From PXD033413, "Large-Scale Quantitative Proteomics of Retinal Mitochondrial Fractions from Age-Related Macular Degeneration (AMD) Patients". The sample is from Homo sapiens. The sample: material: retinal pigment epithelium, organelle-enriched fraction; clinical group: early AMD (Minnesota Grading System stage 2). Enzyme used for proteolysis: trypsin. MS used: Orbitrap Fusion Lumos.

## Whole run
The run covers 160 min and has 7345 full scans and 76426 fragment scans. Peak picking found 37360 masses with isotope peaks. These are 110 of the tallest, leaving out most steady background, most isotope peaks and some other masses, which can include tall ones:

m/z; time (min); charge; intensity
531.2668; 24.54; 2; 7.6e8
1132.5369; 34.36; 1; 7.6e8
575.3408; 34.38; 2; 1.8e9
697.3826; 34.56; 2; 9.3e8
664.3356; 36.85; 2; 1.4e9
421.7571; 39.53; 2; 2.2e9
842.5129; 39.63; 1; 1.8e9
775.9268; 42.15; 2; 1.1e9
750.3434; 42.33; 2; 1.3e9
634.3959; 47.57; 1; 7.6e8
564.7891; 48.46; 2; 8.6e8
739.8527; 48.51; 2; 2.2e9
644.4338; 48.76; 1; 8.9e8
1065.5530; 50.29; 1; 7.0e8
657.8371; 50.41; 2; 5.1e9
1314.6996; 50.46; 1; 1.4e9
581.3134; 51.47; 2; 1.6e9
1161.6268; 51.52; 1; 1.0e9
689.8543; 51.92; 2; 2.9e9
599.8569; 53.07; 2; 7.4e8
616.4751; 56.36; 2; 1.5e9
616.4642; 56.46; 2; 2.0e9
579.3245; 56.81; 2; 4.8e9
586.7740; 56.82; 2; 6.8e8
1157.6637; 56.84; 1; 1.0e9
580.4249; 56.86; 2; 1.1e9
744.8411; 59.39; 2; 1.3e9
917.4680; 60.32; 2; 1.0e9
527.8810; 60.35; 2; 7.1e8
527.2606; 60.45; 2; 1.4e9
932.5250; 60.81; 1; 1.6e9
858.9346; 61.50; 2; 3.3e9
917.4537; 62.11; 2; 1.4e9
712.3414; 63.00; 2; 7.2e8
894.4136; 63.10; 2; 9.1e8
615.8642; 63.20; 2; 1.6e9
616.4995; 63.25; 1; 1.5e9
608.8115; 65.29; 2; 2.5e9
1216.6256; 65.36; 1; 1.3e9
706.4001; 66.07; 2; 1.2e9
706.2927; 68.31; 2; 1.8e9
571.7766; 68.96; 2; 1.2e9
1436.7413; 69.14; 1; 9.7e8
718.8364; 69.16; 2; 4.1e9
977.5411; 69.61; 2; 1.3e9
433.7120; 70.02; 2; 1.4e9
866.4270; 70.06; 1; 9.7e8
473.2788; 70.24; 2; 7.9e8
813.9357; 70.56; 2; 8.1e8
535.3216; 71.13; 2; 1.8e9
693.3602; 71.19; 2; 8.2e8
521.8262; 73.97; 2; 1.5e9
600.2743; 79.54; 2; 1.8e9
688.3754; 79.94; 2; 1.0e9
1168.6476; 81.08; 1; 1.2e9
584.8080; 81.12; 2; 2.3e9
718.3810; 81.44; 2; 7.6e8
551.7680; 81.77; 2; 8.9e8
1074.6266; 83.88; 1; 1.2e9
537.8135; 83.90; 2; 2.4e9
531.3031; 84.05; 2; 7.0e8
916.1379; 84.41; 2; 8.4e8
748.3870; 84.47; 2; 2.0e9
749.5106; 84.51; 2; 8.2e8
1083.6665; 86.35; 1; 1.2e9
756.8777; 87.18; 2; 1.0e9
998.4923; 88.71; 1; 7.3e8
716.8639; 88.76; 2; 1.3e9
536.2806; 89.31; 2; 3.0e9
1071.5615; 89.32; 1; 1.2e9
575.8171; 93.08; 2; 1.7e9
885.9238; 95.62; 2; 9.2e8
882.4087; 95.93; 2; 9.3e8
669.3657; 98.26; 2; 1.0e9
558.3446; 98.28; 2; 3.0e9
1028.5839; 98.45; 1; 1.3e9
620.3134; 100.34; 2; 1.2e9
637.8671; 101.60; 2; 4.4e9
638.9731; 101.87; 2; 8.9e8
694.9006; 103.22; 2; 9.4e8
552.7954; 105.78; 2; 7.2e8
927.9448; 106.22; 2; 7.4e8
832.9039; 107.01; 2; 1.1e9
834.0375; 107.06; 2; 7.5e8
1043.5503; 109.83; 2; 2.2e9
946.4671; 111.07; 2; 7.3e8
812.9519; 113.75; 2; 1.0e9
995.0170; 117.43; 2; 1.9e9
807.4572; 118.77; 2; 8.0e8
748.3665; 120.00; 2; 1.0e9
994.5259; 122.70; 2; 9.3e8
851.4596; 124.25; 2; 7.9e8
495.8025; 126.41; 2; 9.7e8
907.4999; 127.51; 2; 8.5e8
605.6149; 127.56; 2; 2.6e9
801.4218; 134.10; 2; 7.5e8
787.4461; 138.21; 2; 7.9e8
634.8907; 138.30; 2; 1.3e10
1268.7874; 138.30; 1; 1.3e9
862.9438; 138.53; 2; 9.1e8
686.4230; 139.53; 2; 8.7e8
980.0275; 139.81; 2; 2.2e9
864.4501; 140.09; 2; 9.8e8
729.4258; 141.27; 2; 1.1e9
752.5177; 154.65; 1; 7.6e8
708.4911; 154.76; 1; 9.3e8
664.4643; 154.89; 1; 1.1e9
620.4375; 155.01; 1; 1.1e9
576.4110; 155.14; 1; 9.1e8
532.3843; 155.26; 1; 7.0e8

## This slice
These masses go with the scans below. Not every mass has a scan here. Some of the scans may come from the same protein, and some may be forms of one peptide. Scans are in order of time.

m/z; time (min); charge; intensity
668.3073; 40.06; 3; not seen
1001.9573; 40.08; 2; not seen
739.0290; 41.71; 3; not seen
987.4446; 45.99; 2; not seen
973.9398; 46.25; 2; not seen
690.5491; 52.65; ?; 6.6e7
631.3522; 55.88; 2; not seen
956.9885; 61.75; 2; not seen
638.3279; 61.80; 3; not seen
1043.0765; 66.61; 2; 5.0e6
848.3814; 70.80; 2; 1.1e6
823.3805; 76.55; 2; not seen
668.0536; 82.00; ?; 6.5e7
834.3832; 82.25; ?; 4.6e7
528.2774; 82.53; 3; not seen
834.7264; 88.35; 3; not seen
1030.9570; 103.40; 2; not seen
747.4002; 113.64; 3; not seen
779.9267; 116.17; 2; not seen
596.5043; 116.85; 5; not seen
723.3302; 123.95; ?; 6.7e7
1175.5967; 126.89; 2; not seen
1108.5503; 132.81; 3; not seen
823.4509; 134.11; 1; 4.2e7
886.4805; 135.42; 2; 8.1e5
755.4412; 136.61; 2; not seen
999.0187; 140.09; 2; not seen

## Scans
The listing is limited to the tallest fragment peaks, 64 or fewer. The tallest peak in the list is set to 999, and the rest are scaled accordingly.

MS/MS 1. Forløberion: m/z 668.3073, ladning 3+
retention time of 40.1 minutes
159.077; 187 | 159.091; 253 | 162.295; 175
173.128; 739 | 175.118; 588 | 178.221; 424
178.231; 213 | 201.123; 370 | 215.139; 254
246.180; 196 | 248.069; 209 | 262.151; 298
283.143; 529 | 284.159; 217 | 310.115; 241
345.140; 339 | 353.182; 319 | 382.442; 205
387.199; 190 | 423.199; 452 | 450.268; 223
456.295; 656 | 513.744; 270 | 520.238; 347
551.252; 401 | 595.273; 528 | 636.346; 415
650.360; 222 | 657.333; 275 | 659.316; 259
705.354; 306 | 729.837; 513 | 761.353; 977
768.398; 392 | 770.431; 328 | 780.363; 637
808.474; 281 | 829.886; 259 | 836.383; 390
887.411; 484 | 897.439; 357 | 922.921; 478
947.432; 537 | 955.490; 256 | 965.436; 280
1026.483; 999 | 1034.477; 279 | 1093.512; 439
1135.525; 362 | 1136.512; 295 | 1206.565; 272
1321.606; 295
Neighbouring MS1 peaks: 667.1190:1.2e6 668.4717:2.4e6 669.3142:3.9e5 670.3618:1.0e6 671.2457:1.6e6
Peptide: GTADVTHDLQEMK[Carbamidomethyl]EESR (high)
Assignments: {"y1": 175.118, "y2": 262.151, "y4": 520.238, "y5": 705.354, "y5^2+": 353.182, "y6": 836.383, "y7": 965.436, "y8": 1093.512, "y9": 1206.565, "y10": 1321.606, "y11^2+": 729.837, "y12^2+": 780.363, "y13^2+": 829.886, "y14^2+": 887.411, "y15^2+": 922.921, "b2": 159.077, "b4": 345.140, "y7-H2O": 947.432, "y9-NH3^2+": 595.273}

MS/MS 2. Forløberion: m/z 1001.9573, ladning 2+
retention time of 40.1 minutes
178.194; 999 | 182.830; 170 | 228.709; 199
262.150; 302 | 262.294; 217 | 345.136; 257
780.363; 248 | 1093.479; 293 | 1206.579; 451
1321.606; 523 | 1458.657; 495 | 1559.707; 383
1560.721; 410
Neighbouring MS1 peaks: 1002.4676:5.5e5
Peptide: GTADVTHDLQEMK[Carbamidomethyl]EESR (very low) or GTADVTHDLQEMKE[Carbamidomethyl]ESR (very low) or GTADVTHDLQEMKEE[Carbamidomethyl]SR (very low) or GTADVTHDLQE[Carbamidomethyl]MKEESR (very low)
The fragments leave the site open.
Assignments (best match): {"y2": 262.150, "y8": 1093.479, "y9": 1206.579, "y10": 1321.606, "y11": 1458.657, "y12": 1559.707, "y12^2+": 780.363, "b4": 345.136, "y12 13C": 1560.721}

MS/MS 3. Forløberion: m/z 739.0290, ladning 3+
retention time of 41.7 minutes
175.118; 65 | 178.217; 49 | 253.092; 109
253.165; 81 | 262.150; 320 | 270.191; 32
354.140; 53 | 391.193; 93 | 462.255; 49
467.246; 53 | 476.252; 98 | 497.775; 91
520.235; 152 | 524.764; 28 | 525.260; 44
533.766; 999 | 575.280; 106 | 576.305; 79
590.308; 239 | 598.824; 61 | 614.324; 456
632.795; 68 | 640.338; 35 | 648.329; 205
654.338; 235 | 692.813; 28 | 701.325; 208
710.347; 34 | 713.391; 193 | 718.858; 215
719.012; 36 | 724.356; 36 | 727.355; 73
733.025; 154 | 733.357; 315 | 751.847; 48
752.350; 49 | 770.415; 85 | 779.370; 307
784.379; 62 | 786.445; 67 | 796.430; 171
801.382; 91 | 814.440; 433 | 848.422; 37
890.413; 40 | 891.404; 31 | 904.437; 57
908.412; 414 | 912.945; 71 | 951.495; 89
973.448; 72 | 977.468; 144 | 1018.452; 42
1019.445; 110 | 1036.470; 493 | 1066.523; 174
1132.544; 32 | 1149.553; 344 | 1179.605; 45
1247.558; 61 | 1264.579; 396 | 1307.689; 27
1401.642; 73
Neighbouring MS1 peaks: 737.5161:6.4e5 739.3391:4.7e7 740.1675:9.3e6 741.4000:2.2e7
Relative to scan 1, this peptide measures about 212.17 Da heavier. Recurring here: scan 1's y1, y2 and y4.
Peptide: LRGTADVTHDLQEMKEESR (very high)
Assignments: {"y1": 175.118, "y2": 262.150, "y3": 391.193, "y4": 520.235, "y5": 648.329, "y6": 779.370, "y7": 908.412, "y8": 1036.470, "y9": 1149.553, "y9^2+": 575.280, "y10": 1264.579, "y10^2+": 632.795, "y11": 1401.642, "y11^2+": 701.325, "y12^2+": 751.847, "y13^2+": 801.382, "y17^2+": 973.448, "b2": 270.191, "b6": 614.324, "b7": 713.391, "b8": 814.440, "b9": 951.495, "b9^2+": 476.252, "b10": 1066.523, "b10^2+": 533.766, "b11": 1179.605, "b11^2+": 590.308, "b12^2+": 654.338, "b13^2+": 718.858, "b14^2+": 784.379, "b15^2+": 848.422, "b16^2+": 912.945, "b17^2+": 977.468, "y8-H2O": 1018.452, "y8-NH3": 1019.445, "y10-NH3": 1247.558, "y11-NH3^2+": 692.813, "b2-NH3": 253.165, "b8-H2O": 796.430, "b9-H2O^2+": 467.246, "b10-H2O^2+": 524.764, "b13-NH3^2+": 710.347, "b16-NH3^2+": 904.437, "a8": 786.445, "precursor-H2O^3+": 733.025, "precursor-NH3^3+": 733.357, "HD internal": 253.092, "THD internal": 354.140, "y12^2+ 13C": 752.350}

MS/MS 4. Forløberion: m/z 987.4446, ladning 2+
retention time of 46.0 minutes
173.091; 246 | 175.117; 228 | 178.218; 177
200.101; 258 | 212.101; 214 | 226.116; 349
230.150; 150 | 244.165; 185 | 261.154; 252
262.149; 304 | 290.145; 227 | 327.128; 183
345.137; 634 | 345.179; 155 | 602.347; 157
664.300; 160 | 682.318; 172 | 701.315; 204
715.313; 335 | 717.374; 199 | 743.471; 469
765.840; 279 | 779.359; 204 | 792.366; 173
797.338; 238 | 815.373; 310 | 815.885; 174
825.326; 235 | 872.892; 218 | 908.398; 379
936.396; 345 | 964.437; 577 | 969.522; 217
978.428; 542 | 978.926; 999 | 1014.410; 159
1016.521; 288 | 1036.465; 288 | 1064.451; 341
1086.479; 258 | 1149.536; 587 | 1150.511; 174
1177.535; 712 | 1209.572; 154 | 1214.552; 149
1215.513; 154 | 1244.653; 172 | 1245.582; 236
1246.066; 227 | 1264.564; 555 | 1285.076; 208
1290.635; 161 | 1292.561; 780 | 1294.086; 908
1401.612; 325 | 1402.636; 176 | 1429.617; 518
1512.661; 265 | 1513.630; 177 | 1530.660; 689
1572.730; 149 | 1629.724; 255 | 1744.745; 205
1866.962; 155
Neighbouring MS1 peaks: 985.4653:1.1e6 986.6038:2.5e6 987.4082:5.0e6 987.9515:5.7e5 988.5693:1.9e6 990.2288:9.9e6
Compared with scan 1, the neutral mass is about 29.03 Da lighter. Recurring here: that scan's b4 and y1. Shifted by that mass, divided by the ion's charge: scan 1's y7 to 936.396, y9 to 1177.535, y10 to 1292.561, y11^2+ to 715.313, y12^2+ to 765.840.
Peptide: GTADVTHDLQEMKEES[Formyl]R (high)
Assignments: {"y1": 175.117, "y2": 290.145, "y7": 936.396, "y8": 1064.451, "y9": 1177.535, "y10": 1292.561, "y11": 1429.617, "y11^2+": 715.313, "y12": 1530.660, "y12^2+": 765.840, "y13": 1629.724, "y13^2+": 815.373, "y14": 1744.745, "y14^2+": 872.892, "y15^2+": 908.398, "b4": 345.137, "b7": 682.318, "b8": 797.338, "y12-H2O": 1512.661, "y12-NH3": 1513.630, "b3-H2O": 212.101, "b4-H2O": 327.128, "b7-H2O": 664.300, "b11-NH3": 1150.511, "precursor-H2O^2+": 978.428, "precursor-NH3^2+": 978.926, "TA internal": 173.091}

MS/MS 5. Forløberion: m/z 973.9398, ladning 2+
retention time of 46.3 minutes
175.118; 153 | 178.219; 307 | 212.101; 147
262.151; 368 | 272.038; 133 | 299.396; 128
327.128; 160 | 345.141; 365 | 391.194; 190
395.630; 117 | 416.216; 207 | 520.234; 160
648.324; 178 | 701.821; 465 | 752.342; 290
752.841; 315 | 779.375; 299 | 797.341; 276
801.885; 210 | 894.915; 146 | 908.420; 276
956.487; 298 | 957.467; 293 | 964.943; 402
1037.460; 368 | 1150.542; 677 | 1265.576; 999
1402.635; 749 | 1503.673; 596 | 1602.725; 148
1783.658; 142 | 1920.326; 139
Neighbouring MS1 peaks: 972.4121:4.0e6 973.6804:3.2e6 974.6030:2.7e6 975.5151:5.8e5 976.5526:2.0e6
Against scan 1, the neutral mass is about 56.04 Da lighter. Shared peaks include scan 1's b4, y1, y2 and y4. Shifted by that mass, divided by the ion's charge: scan 1's y8 to 1037.460, y9 to 1150.542, y10 to 1265.576, y11^2+ to 701.821, y12^2+ to 752.342.
Peptide: GTADVTHDLQ[Deamidated]EMKEESR (very high)
Assignments: {"y1": 175.118, "y2": 262.151, "y3": 391.194, "y4": 520.234, "y5": 648.324, "y6": 779.375, "y7": 908.420, "y8": 1037.460, "y9": 1150.542, "y10": 1265.576, "y11": 1402.635, "y11^2+": 701.821, "y12": 1503.673, "y12^2+": 752.342, "y13": 1602.725, "y13^2+": 801.885, "y15^2+": 894.915, "b4": 345.141, "b8": 797.341, "b3-H2O": 212.101, "b4-H2O": 327.128, "precursor-H2O^2+": 964.943, "y12^2+ 13C": 752.841}

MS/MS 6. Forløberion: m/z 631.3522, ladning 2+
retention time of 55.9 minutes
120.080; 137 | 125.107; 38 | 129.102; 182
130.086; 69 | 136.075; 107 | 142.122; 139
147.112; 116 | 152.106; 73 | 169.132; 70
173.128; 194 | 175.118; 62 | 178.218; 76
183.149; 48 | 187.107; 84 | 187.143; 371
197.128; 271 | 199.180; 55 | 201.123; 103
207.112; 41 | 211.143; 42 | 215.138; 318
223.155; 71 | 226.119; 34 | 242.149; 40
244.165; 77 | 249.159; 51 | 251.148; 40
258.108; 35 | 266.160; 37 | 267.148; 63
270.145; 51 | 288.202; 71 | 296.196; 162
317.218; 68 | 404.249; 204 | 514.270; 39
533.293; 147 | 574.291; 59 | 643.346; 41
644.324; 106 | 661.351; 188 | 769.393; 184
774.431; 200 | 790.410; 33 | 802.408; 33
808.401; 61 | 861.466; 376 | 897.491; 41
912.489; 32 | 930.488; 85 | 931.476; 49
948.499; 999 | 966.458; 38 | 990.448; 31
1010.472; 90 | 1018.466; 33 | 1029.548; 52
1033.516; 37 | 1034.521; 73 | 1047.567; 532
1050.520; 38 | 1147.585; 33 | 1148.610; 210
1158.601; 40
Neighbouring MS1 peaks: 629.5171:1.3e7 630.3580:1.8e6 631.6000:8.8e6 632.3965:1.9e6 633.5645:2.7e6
Peptide: LTVSSLQESGLK (very high)
Assignments: {"y1": 147.112, "y3": 317.218, "y4": 404.249, "y5": 533.293, "y6": 661.351, "y7": 774.431, "y8": 861.466, "y9": 948.499, "y10": 1047.567, "y11": 1148.610, "b2": 215.138, "y1-H2O": 129.102, "y1-NH3": 130.086, "y6-H2O": 643.346, "y6-NH3": 644.324, "y9-H2O": 930.488, "y9-NH3": 931.476, "y10-H2O": 1029.548, "b2-H2O": 197.128, "b3-H2O": 296.196, "a2": 187.143, "TV-CO internal": 173.128, "VS internal": 187.107, "TV internal": 201.123, "LQ internal": 242.149, "QE internal": 258.108}

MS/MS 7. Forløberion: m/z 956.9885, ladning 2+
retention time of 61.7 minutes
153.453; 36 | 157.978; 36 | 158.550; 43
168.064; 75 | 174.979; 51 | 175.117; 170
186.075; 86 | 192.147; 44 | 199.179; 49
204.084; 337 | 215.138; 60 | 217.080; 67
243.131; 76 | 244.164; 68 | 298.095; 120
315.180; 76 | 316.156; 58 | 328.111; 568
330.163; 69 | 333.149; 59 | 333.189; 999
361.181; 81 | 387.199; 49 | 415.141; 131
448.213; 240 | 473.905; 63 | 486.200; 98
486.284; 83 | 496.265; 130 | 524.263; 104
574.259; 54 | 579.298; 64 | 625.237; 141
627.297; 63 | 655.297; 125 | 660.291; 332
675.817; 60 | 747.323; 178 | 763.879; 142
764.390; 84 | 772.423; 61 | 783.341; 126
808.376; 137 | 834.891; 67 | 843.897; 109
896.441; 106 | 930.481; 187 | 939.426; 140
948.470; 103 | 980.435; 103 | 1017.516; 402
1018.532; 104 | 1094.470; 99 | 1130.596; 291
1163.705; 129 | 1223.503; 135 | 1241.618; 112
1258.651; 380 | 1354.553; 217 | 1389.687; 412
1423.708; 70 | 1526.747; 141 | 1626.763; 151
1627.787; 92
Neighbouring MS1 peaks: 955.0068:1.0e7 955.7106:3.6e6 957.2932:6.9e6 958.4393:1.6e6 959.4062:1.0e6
Peptide: ILC[Carbamidomethyl]HMQLSSAQVEQLR (very high)
Assignments: {"y1": 175.117, "y6": 772.423, "y8": 930.481, "y9": 1017.516, "y10": 1130.596, "y11": 1258.651, "y12": 1389.687, "y13": 1526.747, "y13^2+": 763.879, "y14^2+": 843.897, "b3": 387.199, "b4": 524.263, "b5": 655.297, "b6": 783.341, "b7": 896.441, "y11-NH3": 1241.618, "y14-H2O^2+": 834.891, "b12-H2O^2+": 675.817, "a2": 199.179, "a4": 496.265, "a5": 627.297, "precursor-NH3^2+": 948.470}

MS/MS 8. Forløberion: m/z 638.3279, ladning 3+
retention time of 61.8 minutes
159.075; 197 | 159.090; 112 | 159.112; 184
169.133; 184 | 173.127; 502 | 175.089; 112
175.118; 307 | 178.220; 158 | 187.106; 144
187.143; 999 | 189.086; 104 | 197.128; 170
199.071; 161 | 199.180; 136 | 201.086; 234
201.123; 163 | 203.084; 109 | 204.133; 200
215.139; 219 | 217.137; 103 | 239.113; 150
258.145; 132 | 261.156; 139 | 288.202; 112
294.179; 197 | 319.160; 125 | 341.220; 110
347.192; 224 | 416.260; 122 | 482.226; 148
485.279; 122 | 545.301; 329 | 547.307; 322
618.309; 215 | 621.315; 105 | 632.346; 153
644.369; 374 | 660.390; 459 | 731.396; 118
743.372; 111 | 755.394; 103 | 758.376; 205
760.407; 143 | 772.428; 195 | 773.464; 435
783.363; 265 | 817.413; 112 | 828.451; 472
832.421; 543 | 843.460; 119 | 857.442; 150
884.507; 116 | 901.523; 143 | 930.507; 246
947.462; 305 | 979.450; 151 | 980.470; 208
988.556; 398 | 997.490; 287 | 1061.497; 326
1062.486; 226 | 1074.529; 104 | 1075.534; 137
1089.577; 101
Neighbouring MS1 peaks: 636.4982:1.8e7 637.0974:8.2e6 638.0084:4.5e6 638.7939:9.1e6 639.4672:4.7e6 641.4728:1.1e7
Peptide: ILC[Carbamidomethyl]HMQLSSAQVEQLR (very high)
Assignments: {"y1": 175.118, "y2": 288.202, "y3": 416.260, "y4": 545.301, "y5": 644.369, "y6": 772.428, "y7": 843.460, "y8": 930.507, "b6": 783.363, "y6-NH3": 755.394, "a2": 199.180}

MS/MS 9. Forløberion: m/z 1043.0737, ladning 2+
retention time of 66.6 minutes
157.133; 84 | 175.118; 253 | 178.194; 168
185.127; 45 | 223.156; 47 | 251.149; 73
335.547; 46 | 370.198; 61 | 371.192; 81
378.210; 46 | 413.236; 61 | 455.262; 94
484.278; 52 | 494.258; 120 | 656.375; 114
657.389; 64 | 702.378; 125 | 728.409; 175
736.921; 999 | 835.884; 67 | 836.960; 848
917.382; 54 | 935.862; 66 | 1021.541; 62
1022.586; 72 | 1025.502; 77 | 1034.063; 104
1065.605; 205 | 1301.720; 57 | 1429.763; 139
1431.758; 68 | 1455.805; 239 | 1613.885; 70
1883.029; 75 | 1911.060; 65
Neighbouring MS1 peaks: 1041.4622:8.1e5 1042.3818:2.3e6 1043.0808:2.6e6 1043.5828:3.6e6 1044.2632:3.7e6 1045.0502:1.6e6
Peptide: AILDAEPGPRPALQPSPSIR (high)
Assignments: {"y1": 175.118, "y6": 656.375, "y10": 1065.605, "y14^2+": 736.921, "y16^2+": 836.960, "b2": 185.127, "b4": 413.236, "b5": 484.278, "b13": 1301.720, "b14": 1429.763, "b16": 1613.885, "b19": 1911.060, "y4-NH3": 455.262, "y14-NH3": 1455.805, "y14-NH3^2+": 728.409, "y18-H2O": 1883.029, "a2": 157.133, "precursor-H2O^2+": 1034.063}

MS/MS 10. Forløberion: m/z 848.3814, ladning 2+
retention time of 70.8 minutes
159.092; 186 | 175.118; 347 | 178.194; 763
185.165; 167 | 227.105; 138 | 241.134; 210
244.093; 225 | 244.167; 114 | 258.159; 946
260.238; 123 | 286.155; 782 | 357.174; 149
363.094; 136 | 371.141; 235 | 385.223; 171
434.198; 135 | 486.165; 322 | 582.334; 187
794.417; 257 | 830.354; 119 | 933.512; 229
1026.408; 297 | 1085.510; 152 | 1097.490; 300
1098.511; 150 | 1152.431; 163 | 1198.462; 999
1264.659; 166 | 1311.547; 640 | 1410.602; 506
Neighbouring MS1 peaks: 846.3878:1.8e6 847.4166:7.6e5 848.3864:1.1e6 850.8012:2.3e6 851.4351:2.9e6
Peptide: WVVIGDENYGEGS[Formyl]SR (very low) or WVVIGDENYGEGSS[Formyl]R (very low)
The fragments leave the site open.
Assignments (best match): {"y1": 175.118, "y4": 434.198, "y9": 1026.408, "y11": 1198.462, "y12": 1311.547, "y13": 1410.602, "b2": 286.155, "b3": 385.223, "a2": 258.159, "EN internal": 244.093, "imm W": 159.092}

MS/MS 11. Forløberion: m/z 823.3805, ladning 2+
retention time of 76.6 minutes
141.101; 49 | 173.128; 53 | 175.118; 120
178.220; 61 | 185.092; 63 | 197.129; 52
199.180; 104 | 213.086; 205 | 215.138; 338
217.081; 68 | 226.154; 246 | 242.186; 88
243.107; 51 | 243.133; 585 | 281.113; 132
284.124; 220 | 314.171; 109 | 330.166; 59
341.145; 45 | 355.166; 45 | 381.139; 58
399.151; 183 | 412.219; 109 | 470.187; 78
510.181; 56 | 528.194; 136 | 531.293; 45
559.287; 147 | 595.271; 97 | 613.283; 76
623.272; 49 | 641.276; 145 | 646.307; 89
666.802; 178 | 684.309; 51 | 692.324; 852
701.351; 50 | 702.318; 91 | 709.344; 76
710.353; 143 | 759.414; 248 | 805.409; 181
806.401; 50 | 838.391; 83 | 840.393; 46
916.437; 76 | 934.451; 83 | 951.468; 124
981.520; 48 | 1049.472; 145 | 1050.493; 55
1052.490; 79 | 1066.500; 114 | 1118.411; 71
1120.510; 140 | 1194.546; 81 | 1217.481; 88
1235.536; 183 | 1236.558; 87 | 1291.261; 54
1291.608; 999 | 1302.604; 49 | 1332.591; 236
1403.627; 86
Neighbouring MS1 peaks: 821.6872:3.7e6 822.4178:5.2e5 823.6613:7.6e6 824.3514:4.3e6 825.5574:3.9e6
Peptide: LEAPDADELPKGEFD (very high)
Assignments: {"y2": 281.113, "y5": 595.271, "y6": 692.324, "y7": 805.409, "y8": 934.451, "y9": 1049.472, "y10": 1120.510, "y11": 1235.536, "y12": 1332.591, "y12^2+": 666.802, "y13": 1403.627, "y13^2+": 702.318, "b2": 243.133, "b3": 314.171, "y8-H2O": 916.437, "a2": 215.138, "APD internal": 284.124, "PDAD internal": 399.151, "PKGE internal": 412.219, "PDADE internal": 528.194, "PKGEF internal": 559.287, "PDADEL internal": 641.276}

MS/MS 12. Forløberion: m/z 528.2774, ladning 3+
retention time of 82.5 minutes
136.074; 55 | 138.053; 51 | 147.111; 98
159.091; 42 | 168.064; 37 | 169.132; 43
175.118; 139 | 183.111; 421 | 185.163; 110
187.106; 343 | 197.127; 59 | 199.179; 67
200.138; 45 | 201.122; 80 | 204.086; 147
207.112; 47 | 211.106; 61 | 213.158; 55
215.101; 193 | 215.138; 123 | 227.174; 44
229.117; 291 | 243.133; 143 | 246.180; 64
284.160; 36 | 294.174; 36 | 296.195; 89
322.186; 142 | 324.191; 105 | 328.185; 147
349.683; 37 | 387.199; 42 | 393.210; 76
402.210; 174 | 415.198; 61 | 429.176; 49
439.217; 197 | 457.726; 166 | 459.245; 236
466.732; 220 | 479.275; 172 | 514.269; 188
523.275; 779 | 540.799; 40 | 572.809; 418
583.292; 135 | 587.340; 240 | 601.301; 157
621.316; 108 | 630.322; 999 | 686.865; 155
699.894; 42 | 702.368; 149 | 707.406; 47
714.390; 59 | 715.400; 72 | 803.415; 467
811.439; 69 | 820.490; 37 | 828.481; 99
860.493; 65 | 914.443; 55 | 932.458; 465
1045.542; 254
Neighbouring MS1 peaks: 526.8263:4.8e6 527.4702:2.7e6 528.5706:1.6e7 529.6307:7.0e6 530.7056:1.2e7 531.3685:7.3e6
Peptide: [Gln->pyro-Glu]-QVIDVLETDKHFR (very high)
Assignments: {"y1": 175.118, "y2": 322.186, "y3": 459.245, "y4": 587.340, "y4^2+": 294.174, "y5": 702.368, "y6": 803.415, "y6^2+": 402.210, "y7": 932.458, "y7^2+": 466.732, "y8": 1045.542, "y8^2+": 523.275, "y9^2+": 572.809, "y10^2+": 630.322, "y11^2+": 686.865, "b2": 211.106, "b3": 324.191, "b4": 439.217, "y6-H2O^2+": 393.210, "y7-H2O": 914.443, "y7-H2O^2+": 457.726, "y8-H2O^2+": 514.269, "y10-H2O^2+": 621.316, "a2": 183.111, "a3": 296.195, "VI-CO internal": 185.163, "DV-CO internal": 187.106, "ID-CO internal": 201.122, "VI internal": 213.158, "DV internal": 215.101, "LE-CO internal": 215.138, "ID internal": 229.117, "LE internal": 243.133, "VID internal": 328.185}

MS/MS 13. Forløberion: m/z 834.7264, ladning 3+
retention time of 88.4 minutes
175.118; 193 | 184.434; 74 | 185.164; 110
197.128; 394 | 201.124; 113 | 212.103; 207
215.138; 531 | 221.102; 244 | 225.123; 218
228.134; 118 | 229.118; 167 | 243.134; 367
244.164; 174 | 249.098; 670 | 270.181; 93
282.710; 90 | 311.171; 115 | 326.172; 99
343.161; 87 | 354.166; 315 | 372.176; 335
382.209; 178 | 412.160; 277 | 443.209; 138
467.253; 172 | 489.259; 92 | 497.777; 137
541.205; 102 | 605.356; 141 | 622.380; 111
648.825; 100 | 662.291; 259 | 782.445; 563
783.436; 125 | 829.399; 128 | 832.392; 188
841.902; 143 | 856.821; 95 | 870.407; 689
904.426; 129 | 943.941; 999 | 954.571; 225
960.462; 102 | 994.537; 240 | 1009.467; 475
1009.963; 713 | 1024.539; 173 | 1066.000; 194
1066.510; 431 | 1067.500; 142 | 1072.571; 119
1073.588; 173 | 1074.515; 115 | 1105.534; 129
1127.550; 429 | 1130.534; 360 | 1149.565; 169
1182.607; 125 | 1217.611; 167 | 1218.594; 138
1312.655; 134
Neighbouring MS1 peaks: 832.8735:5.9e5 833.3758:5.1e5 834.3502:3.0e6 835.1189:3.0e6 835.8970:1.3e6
Peptide: ELELMFGC[Carbamidomethyl]QVEGDAAETPPRPR (high)
Assignments: {"y1": 175.118, "y5": 622.380, "y9": 994.537, "y9^2+": 497.777, "y15^2+": 841.902, "y16^2+": 870.407, "y17^2+": 943.941, "y18^2+": 1009.467, "y19^2+": 1066.000, "y20^2+": 1130.534, "b2": 243.134, "b3": 372.176, "y5-NH3": 605.356, "y9-NH3^2+": 489.259, "y11-NH3": 1149.565, "b2-H2O": 225.123, "b3-H2O": 354.166, "b4-H2O": 467.253, "a2": 215.138, "VE-CO internal": 201.124, "QV internal": 228.134, "VE internal": 229.118, "y18^2+ 13C": 1009.963, "y19^2+ 13C": 1066.510}

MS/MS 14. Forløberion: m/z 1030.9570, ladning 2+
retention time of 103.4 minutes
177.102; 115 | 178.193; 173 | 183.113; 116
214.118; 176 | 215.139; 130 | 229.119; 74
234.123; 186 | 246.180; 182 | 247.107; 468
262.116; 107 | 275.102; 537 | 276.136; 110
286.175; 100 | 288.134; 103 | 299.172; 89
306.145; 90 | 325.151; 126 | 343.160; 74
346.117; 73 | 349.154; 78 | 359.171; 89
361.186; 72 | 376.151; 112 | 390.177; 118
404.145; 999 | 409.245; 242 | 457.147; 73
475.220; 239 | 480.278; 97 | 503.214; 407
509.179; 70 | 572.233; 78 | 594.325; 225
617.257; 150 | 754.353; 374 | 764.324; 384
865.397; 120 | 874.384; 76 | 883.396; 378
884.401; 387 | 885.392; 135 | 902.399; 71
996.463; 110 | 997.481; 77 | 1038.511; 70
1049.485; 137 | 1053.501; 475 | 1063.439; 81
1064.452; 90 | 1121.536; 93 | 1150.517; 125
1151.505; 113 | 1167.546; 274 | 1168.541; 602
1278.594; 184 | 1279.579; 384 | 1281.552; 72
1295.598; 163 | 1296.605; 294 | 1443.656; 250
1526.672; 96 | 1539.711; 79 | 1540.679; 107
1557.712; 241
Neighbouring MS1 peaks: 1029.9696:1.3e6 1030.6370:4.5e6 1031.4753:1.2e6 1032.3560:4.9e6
Peptide: unidentified

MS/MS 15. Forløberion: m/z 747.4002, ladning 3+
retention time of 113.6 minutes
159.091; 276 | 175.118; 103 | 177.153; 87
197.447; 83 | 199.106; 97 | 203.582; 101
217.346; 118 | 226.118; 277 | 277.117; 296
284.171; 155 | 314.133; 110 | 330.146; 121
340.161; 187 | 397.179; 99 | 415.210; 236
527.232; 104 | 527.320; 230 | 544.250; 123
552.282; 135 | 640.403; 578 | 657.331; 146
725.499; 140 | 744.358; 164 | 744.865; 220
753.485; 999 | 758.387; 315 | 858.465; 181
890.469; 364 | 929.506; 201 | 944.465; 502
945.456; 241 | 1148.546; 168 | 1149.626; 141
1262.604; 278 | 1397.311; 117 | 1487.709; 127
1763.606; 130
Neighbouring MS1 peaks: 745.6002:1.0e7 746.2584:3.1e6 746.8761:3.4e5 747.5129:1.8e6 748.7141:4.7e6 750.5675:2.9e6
Peptide: KGEVLLIPQNGFWTLEMHK (very high)
Assignments: {"y2": 284.171, "y3": 415.210, "y4": 544.250, "y5": 657.331, "y6": 758.387, "y7": 944.465, "y9": 1148.546, "y10": 1262.604, "y12": 1487.709, "y12^2+": 744.358, "b5": 527.320, "b6": 640.403, "b7": 753.485, "y4-NH3": 527.232, "b4-NH3^2+": 199.106, "PQ internal": 226.118, "PQN internal": 340.161, "imm W": 159.091, "y12^2+ 13C": 744.865}

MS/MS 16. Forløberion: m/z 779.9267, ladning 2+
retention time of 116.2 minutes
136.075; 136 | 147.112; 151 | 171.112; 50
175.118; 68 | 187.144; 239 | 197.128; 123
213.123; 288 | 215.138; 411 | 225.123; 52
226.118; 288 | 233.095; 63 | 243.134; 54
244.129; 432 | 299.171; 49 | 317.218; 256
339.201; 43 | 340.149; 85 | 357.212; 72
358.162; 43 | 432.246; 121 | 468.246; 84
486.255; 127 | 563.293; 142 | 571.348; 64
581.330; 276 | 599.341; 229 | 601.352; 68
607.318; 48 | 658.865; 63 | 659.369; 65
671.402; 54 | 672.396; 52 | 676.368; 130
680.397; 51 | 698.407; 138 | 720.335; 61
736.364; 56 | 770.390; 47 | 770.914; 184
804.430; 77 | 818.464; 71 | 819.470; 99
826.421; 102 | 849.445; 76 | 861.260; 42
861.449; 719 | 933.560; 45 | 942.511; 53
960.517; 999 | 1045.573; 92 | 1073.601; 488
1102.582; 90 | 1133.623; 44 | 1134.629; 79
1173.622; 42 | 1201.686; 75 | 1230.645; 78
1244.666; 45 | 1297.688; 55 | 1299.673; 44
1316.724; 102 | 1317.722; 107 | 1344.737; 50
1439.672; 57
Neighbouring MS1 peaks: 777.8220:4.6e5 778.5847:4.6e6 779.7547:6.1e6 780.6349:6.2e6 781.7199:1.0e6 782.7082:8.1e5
Peptide: EIDKIVGQLMDGLK (very high)
Assignments: {"y1": 147.112, "y3": 317.218, "y4": 432.246, "y6": 676.368, "y7": 804.430, "y8": 861.449, "y9": 960.517, "y10": 1073.601, "y11": 1201.686, "y11^2+": 601.352, "y12": 1316.724, "y12^2+": 658.865, "b2": 243.134, "b3": 358.162, "b4": 486.255, "b5": 599.341, "b6": 698.407, "y9-H2O": 942.511, "b2-H2O": 225.123, "b3-H2O": 340.149, "b4-H2O": 468.246, "b5-H2O": 581.330, "b6-H2O": 680.397, "a2": 215.138, "a5": 571.348, "GL internal": 171.112, "DK internal": 244.129, "GQL internal": 299.171, "IDK internal": 357.212, "y12^2+ 13C": 659.369, "y12 13C": 1317.722}

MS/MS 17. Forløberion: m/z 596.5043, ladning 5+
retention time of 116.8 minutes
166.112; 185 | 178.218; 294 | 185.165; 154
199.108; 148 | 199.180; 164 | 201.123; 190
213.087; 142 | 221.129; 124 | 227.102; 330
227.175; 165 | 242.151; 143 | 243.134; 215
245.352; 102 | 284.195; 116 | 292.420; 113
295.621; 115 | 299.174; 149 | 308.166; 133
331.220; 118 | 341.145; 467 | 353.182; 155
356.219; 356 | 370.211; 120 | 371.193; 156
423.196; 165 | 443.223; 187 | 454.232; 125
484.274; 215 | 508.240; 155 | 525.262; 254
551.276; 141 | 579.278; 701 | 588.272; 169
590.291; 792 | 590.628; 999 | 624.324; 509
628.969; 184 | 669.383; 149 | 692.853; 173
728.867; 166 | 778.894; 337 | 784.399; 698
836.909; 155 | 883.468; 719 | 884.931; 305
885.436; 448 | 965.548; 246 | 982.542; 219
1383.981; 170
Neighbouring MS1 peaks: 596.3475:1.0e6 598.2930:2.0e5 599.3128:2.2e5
Peptide: TFLHAVDVVLDPDTAHPDLFLSEDRR (high)
Assignments: {"y2": 331.220, "y2^2+": 166.112, "y7^3+": 308.166, "y10^2+": 624.324, "y11^2+": 692.853, "y13^2+": 778.894, "y15^2+": 884.931, "y15^3+": 590.291, "b7": 784.399, "b8": 883.468, "b9": 982.542, "a2": 221.129, "HAVD internal": 423.196, "y15^3+ 13C": 590.628, "y15^2+ 13C": 885.436}

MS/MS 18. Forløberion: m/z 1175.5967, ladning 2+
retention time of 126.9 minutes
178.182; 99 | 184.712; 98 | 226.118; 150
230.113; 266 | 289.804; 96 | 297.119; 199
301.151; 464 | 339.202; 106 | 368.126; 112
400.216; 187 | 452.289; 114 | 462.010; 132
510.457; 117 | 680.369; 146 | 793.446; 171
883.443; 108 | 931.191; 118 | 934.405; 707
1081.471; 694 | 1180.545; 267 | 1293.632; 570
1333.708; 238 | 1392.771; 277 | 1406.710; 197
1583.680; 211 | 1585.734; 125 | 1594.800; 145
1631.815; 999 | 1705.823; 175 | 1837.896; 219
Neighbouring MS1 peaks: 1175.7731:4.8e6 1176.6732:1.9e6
Peptide: TQAVLDQSDVYTHVLSAFVEK (high)
Assignments: {"y6": 680.369, "y7": 793.446, "y12": 1392.771, "y14": 1594.800, "y16": 1837.896, "b2": 230.113, "b3": 301.151, "b4": 400.216, "y15-NH3": 1705.823}
Probably mixed in: TTSGGEWPQILVFPEGTC[Carbamidomethyl]TNR, charge 2, m/z 1175.56; its peaks: y8 934.405, y9 1081.471, y10 1180.545, y11 1293.632, y12 1406.710, y14 1631.815

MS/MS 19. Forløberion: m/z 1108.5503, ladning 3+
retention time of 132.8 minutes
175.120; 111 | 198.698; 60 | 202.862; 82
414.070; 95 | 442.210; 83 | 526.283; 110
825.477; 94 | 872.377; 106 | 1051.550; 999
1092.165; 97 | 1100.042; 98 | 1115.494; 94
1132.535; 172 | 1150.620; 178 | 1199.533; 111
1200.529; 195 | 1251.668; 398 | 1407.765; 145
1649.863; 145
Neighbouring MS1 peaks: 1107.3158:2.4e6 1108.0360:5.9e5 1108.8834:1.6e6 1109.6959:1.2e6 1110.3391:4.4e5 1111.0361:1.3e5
Peptide: LGC[Carbamidomethyl]EDSPIFIC[Carbamidomethyl]PALTGANGVTVPEEGLTLHR (high)
Assignments: {"y1": 175.120, "y9": 1051.550, "y9^2+": 526.283, "y10": 1150.620, "y11": 1251.668, "y13": 1407.765, "y16": 1649.863, "b8": 872.377, "b10": 1132.535, "IC[Carbamidomethyl]PA internal": 442.210}

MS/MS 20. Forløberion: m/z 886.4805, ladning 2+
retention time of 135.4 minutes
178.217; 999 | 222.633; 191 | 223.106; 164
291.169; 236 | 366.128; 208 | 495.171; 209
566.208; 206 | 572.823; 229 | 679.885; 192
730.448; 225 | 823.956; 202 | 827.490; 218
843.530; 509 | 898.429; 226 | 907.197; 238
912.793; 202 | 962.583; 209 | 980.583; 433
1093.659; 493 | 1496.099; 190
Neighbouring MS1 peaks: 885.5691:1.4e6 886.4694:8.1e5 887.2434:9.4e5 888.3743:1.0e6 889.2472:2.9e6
Peptide: SYDEAILHLVVAGLGSK (very high)
Assignments: {"y3": 291.169, "y8": 730.448, "y9": 843.530, "y10": 980.583, "y11": 1093.659, "b3": 366.128, "b4": 495.171, "b5": 566.208, "y10-H2O": 962.583, "a2": 223.106}

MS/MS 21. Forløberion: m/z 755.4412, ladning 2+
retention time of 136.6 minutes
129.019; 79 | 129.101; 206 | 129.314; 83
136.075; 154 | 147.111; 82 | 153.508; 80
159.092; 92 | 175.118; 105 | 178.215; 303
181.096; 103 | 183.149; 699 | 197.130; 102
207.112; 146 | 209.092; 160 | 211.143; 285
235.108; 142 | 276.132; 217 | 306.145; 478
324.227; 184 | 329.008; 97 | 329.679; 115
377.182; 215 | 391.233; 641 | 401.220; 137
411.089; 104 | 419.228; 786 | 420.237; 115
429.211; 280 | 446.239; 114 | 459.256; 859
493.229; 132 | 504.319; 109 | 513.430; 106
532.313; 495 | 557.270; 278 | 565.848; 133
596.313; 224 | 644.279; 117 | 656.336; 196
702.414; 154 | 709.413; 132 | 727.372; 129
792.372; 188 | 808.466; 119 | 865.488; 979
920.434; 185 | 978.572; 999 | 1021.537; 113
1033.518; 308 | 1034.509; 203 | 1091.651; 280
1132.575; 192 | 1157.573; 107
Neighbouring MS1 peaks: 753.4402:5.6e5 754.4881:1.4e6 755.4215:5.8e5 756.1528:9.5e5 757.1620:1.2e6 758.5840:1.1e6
Peptide: [Glu->pyro-Glu]-EPPLLLGVLHPNTK (moderate)
Assignments: {"y1": 147.111, "y4": 459.256, "y5": 596.313, "y7": 808.466, "y8": 865.488, "y9": 978.572, "y10": 1091.651, "b2": 209.092, "b3": 306.145, "b4": 419.228, "b5": 532.313, "b7": 702.414, "y1-H2O": 129.101, "b4-H2O": 401.220, "b11-H2O^2+": 565.848, "a2": 181.096, "a4": 391.233, "a5": 504.319, "PL-CO internal": 183.149, "PL internal": 211.143, "PLL internal": 324.227}

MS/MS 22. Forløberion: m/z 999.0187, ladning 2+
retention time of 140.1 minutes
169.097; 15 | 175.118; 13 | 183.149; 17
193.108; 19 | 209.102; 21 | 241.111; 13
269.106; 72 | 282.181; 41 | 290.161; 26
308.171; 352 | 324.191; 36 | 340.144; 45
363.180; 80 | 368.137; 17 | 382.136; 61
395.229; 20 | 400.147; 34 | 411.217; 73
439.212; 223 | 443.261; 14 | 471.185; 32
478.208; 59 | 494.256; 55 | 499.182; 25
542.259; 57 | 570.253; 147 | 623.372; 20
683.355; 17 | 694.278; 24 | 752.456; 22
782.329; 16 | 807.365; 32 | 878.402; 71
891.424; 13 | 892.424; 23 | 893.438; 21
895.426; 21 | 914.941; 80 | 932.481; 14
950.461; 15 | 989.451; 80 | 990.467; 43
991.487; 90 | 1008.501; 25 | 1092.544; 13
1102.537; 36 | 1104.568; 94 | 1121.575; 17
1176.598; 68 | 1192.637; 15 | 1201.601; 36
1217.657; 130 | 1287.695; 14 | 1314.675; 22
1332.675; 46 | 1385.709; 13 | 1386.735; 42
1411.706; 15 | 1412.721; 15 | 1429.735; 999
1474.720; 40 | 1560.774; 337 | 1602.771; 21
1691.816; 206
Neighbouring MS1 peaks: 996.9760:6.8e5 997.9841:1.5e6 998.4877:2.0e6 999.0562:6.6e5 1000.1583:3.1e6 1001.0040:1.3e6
Peptide: PALLQC[Carbamidomethyl]IVLPFC[Carbamidomethyl]PESPR (high)
Assignments: {"y1": 175.118, "y8": 989.451, "y9": 1102.537, "y10": 1201.601, "y11": 1314.675, "y12": 1474.720, "y13": 1602.771, "b2": 169.097, "b3": 282.181, "b6": 683.355, "b12": 1412.721}

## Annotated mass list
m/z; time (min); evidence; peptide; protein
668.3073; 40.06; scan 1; GTADVTHDLQEMK[Carbamidomethyl]EESR; SLC2A1
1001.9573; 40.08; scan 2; GTADVTHDLQEMK[Carbamidomethyl]EESR (only a guess); SLC2A1, if the peptide is right
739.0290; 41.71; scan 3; LRGTADVTHDLQEMKEESR; SLC2A1
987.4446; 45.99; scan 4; GTADVTHDLQEMKEES[Formyl]R; SLC2A1
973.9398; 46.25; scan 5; GTADVTHDLQ[Deamidated]EMKEESR; SLC2A1
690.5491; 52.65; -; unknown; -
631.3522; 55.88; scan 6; LTVSSLQESGLK; FLNA
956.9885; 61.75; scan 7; ILC[Carbamidomethyl]HMQLSSAQVEQLR; TM9SF1
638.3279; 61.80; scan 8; ILC[Carbamidomethyl]HMQLSSAQVEQLR; TM9SF1
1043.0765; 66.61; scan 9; AILDAEPGPRPALQPSPSIR; TBC1D10A
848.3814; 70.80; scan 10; WVVIGDENYGEGS[Formyl]SR (only a guess); ACO2, if the peptide is right
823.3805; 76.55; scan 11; LEAPDADELPKGEFD; ACO2
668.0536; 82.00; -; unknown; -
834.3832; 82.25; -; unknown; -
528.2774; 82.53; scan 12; [Gln->pyro-Glu]-QVIDVLETDKHFR; NUCB2
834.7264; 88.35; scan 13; ELELMFGC[Carbamidomethyl]QVEGDAAETPPRPR; MAP2K1
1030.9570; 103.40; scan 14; unknown; -
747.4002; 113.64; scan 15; KGEVLLIPQNGFWTLEMHK; BTN2A1
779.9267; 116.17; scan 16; EIDKIVGQLMDGLK; ENPP2
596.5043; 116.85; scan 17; TFLHAVDVVLDPDTAHPDLFLSEDRR; BTN2A1
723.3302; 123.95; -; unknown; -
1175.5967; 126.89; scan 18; TQAVLDQSDVYTHVLSAFVEK; RMC1
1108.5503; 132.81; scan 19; LGC[Carbamidomethyl]EDSPIFIC[Carbamidomethyl]PALTGANGVTVPEEGLTLHR; BTN2A1
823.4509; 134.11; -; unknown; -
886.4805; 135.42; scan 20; SYDEAILHLVVAGLGSK; BTN2A1
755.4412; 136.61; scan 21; [Glu->pyro-Glu]-EPPLLLGVLHPNTK (uncertain); APMAP, if the peptide is right
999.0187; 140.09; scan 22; PALLQC[Carbamidomethyl]IVLPFC[Carbamidomethyl]PESPR; SLC2A1

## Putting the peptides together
- Scans 1, 3, 4, 5 and 22: 3 peptides of Solute carrier family 2, facilitated glucose transporter member 1 (SLC2A1, P11166). These scans cover residues 196-212 and 231-249 of its 492 residues. Scan 2 may belong here too.
- Scans 15, 17, 19 and 20: 4 peptides of Butyrophilin subfamily 2 member A1 (BTN2A1, Q7KYR7). These scans cover residues 132-148, 323-348, 410-428 and 490-520 of its 527 residues.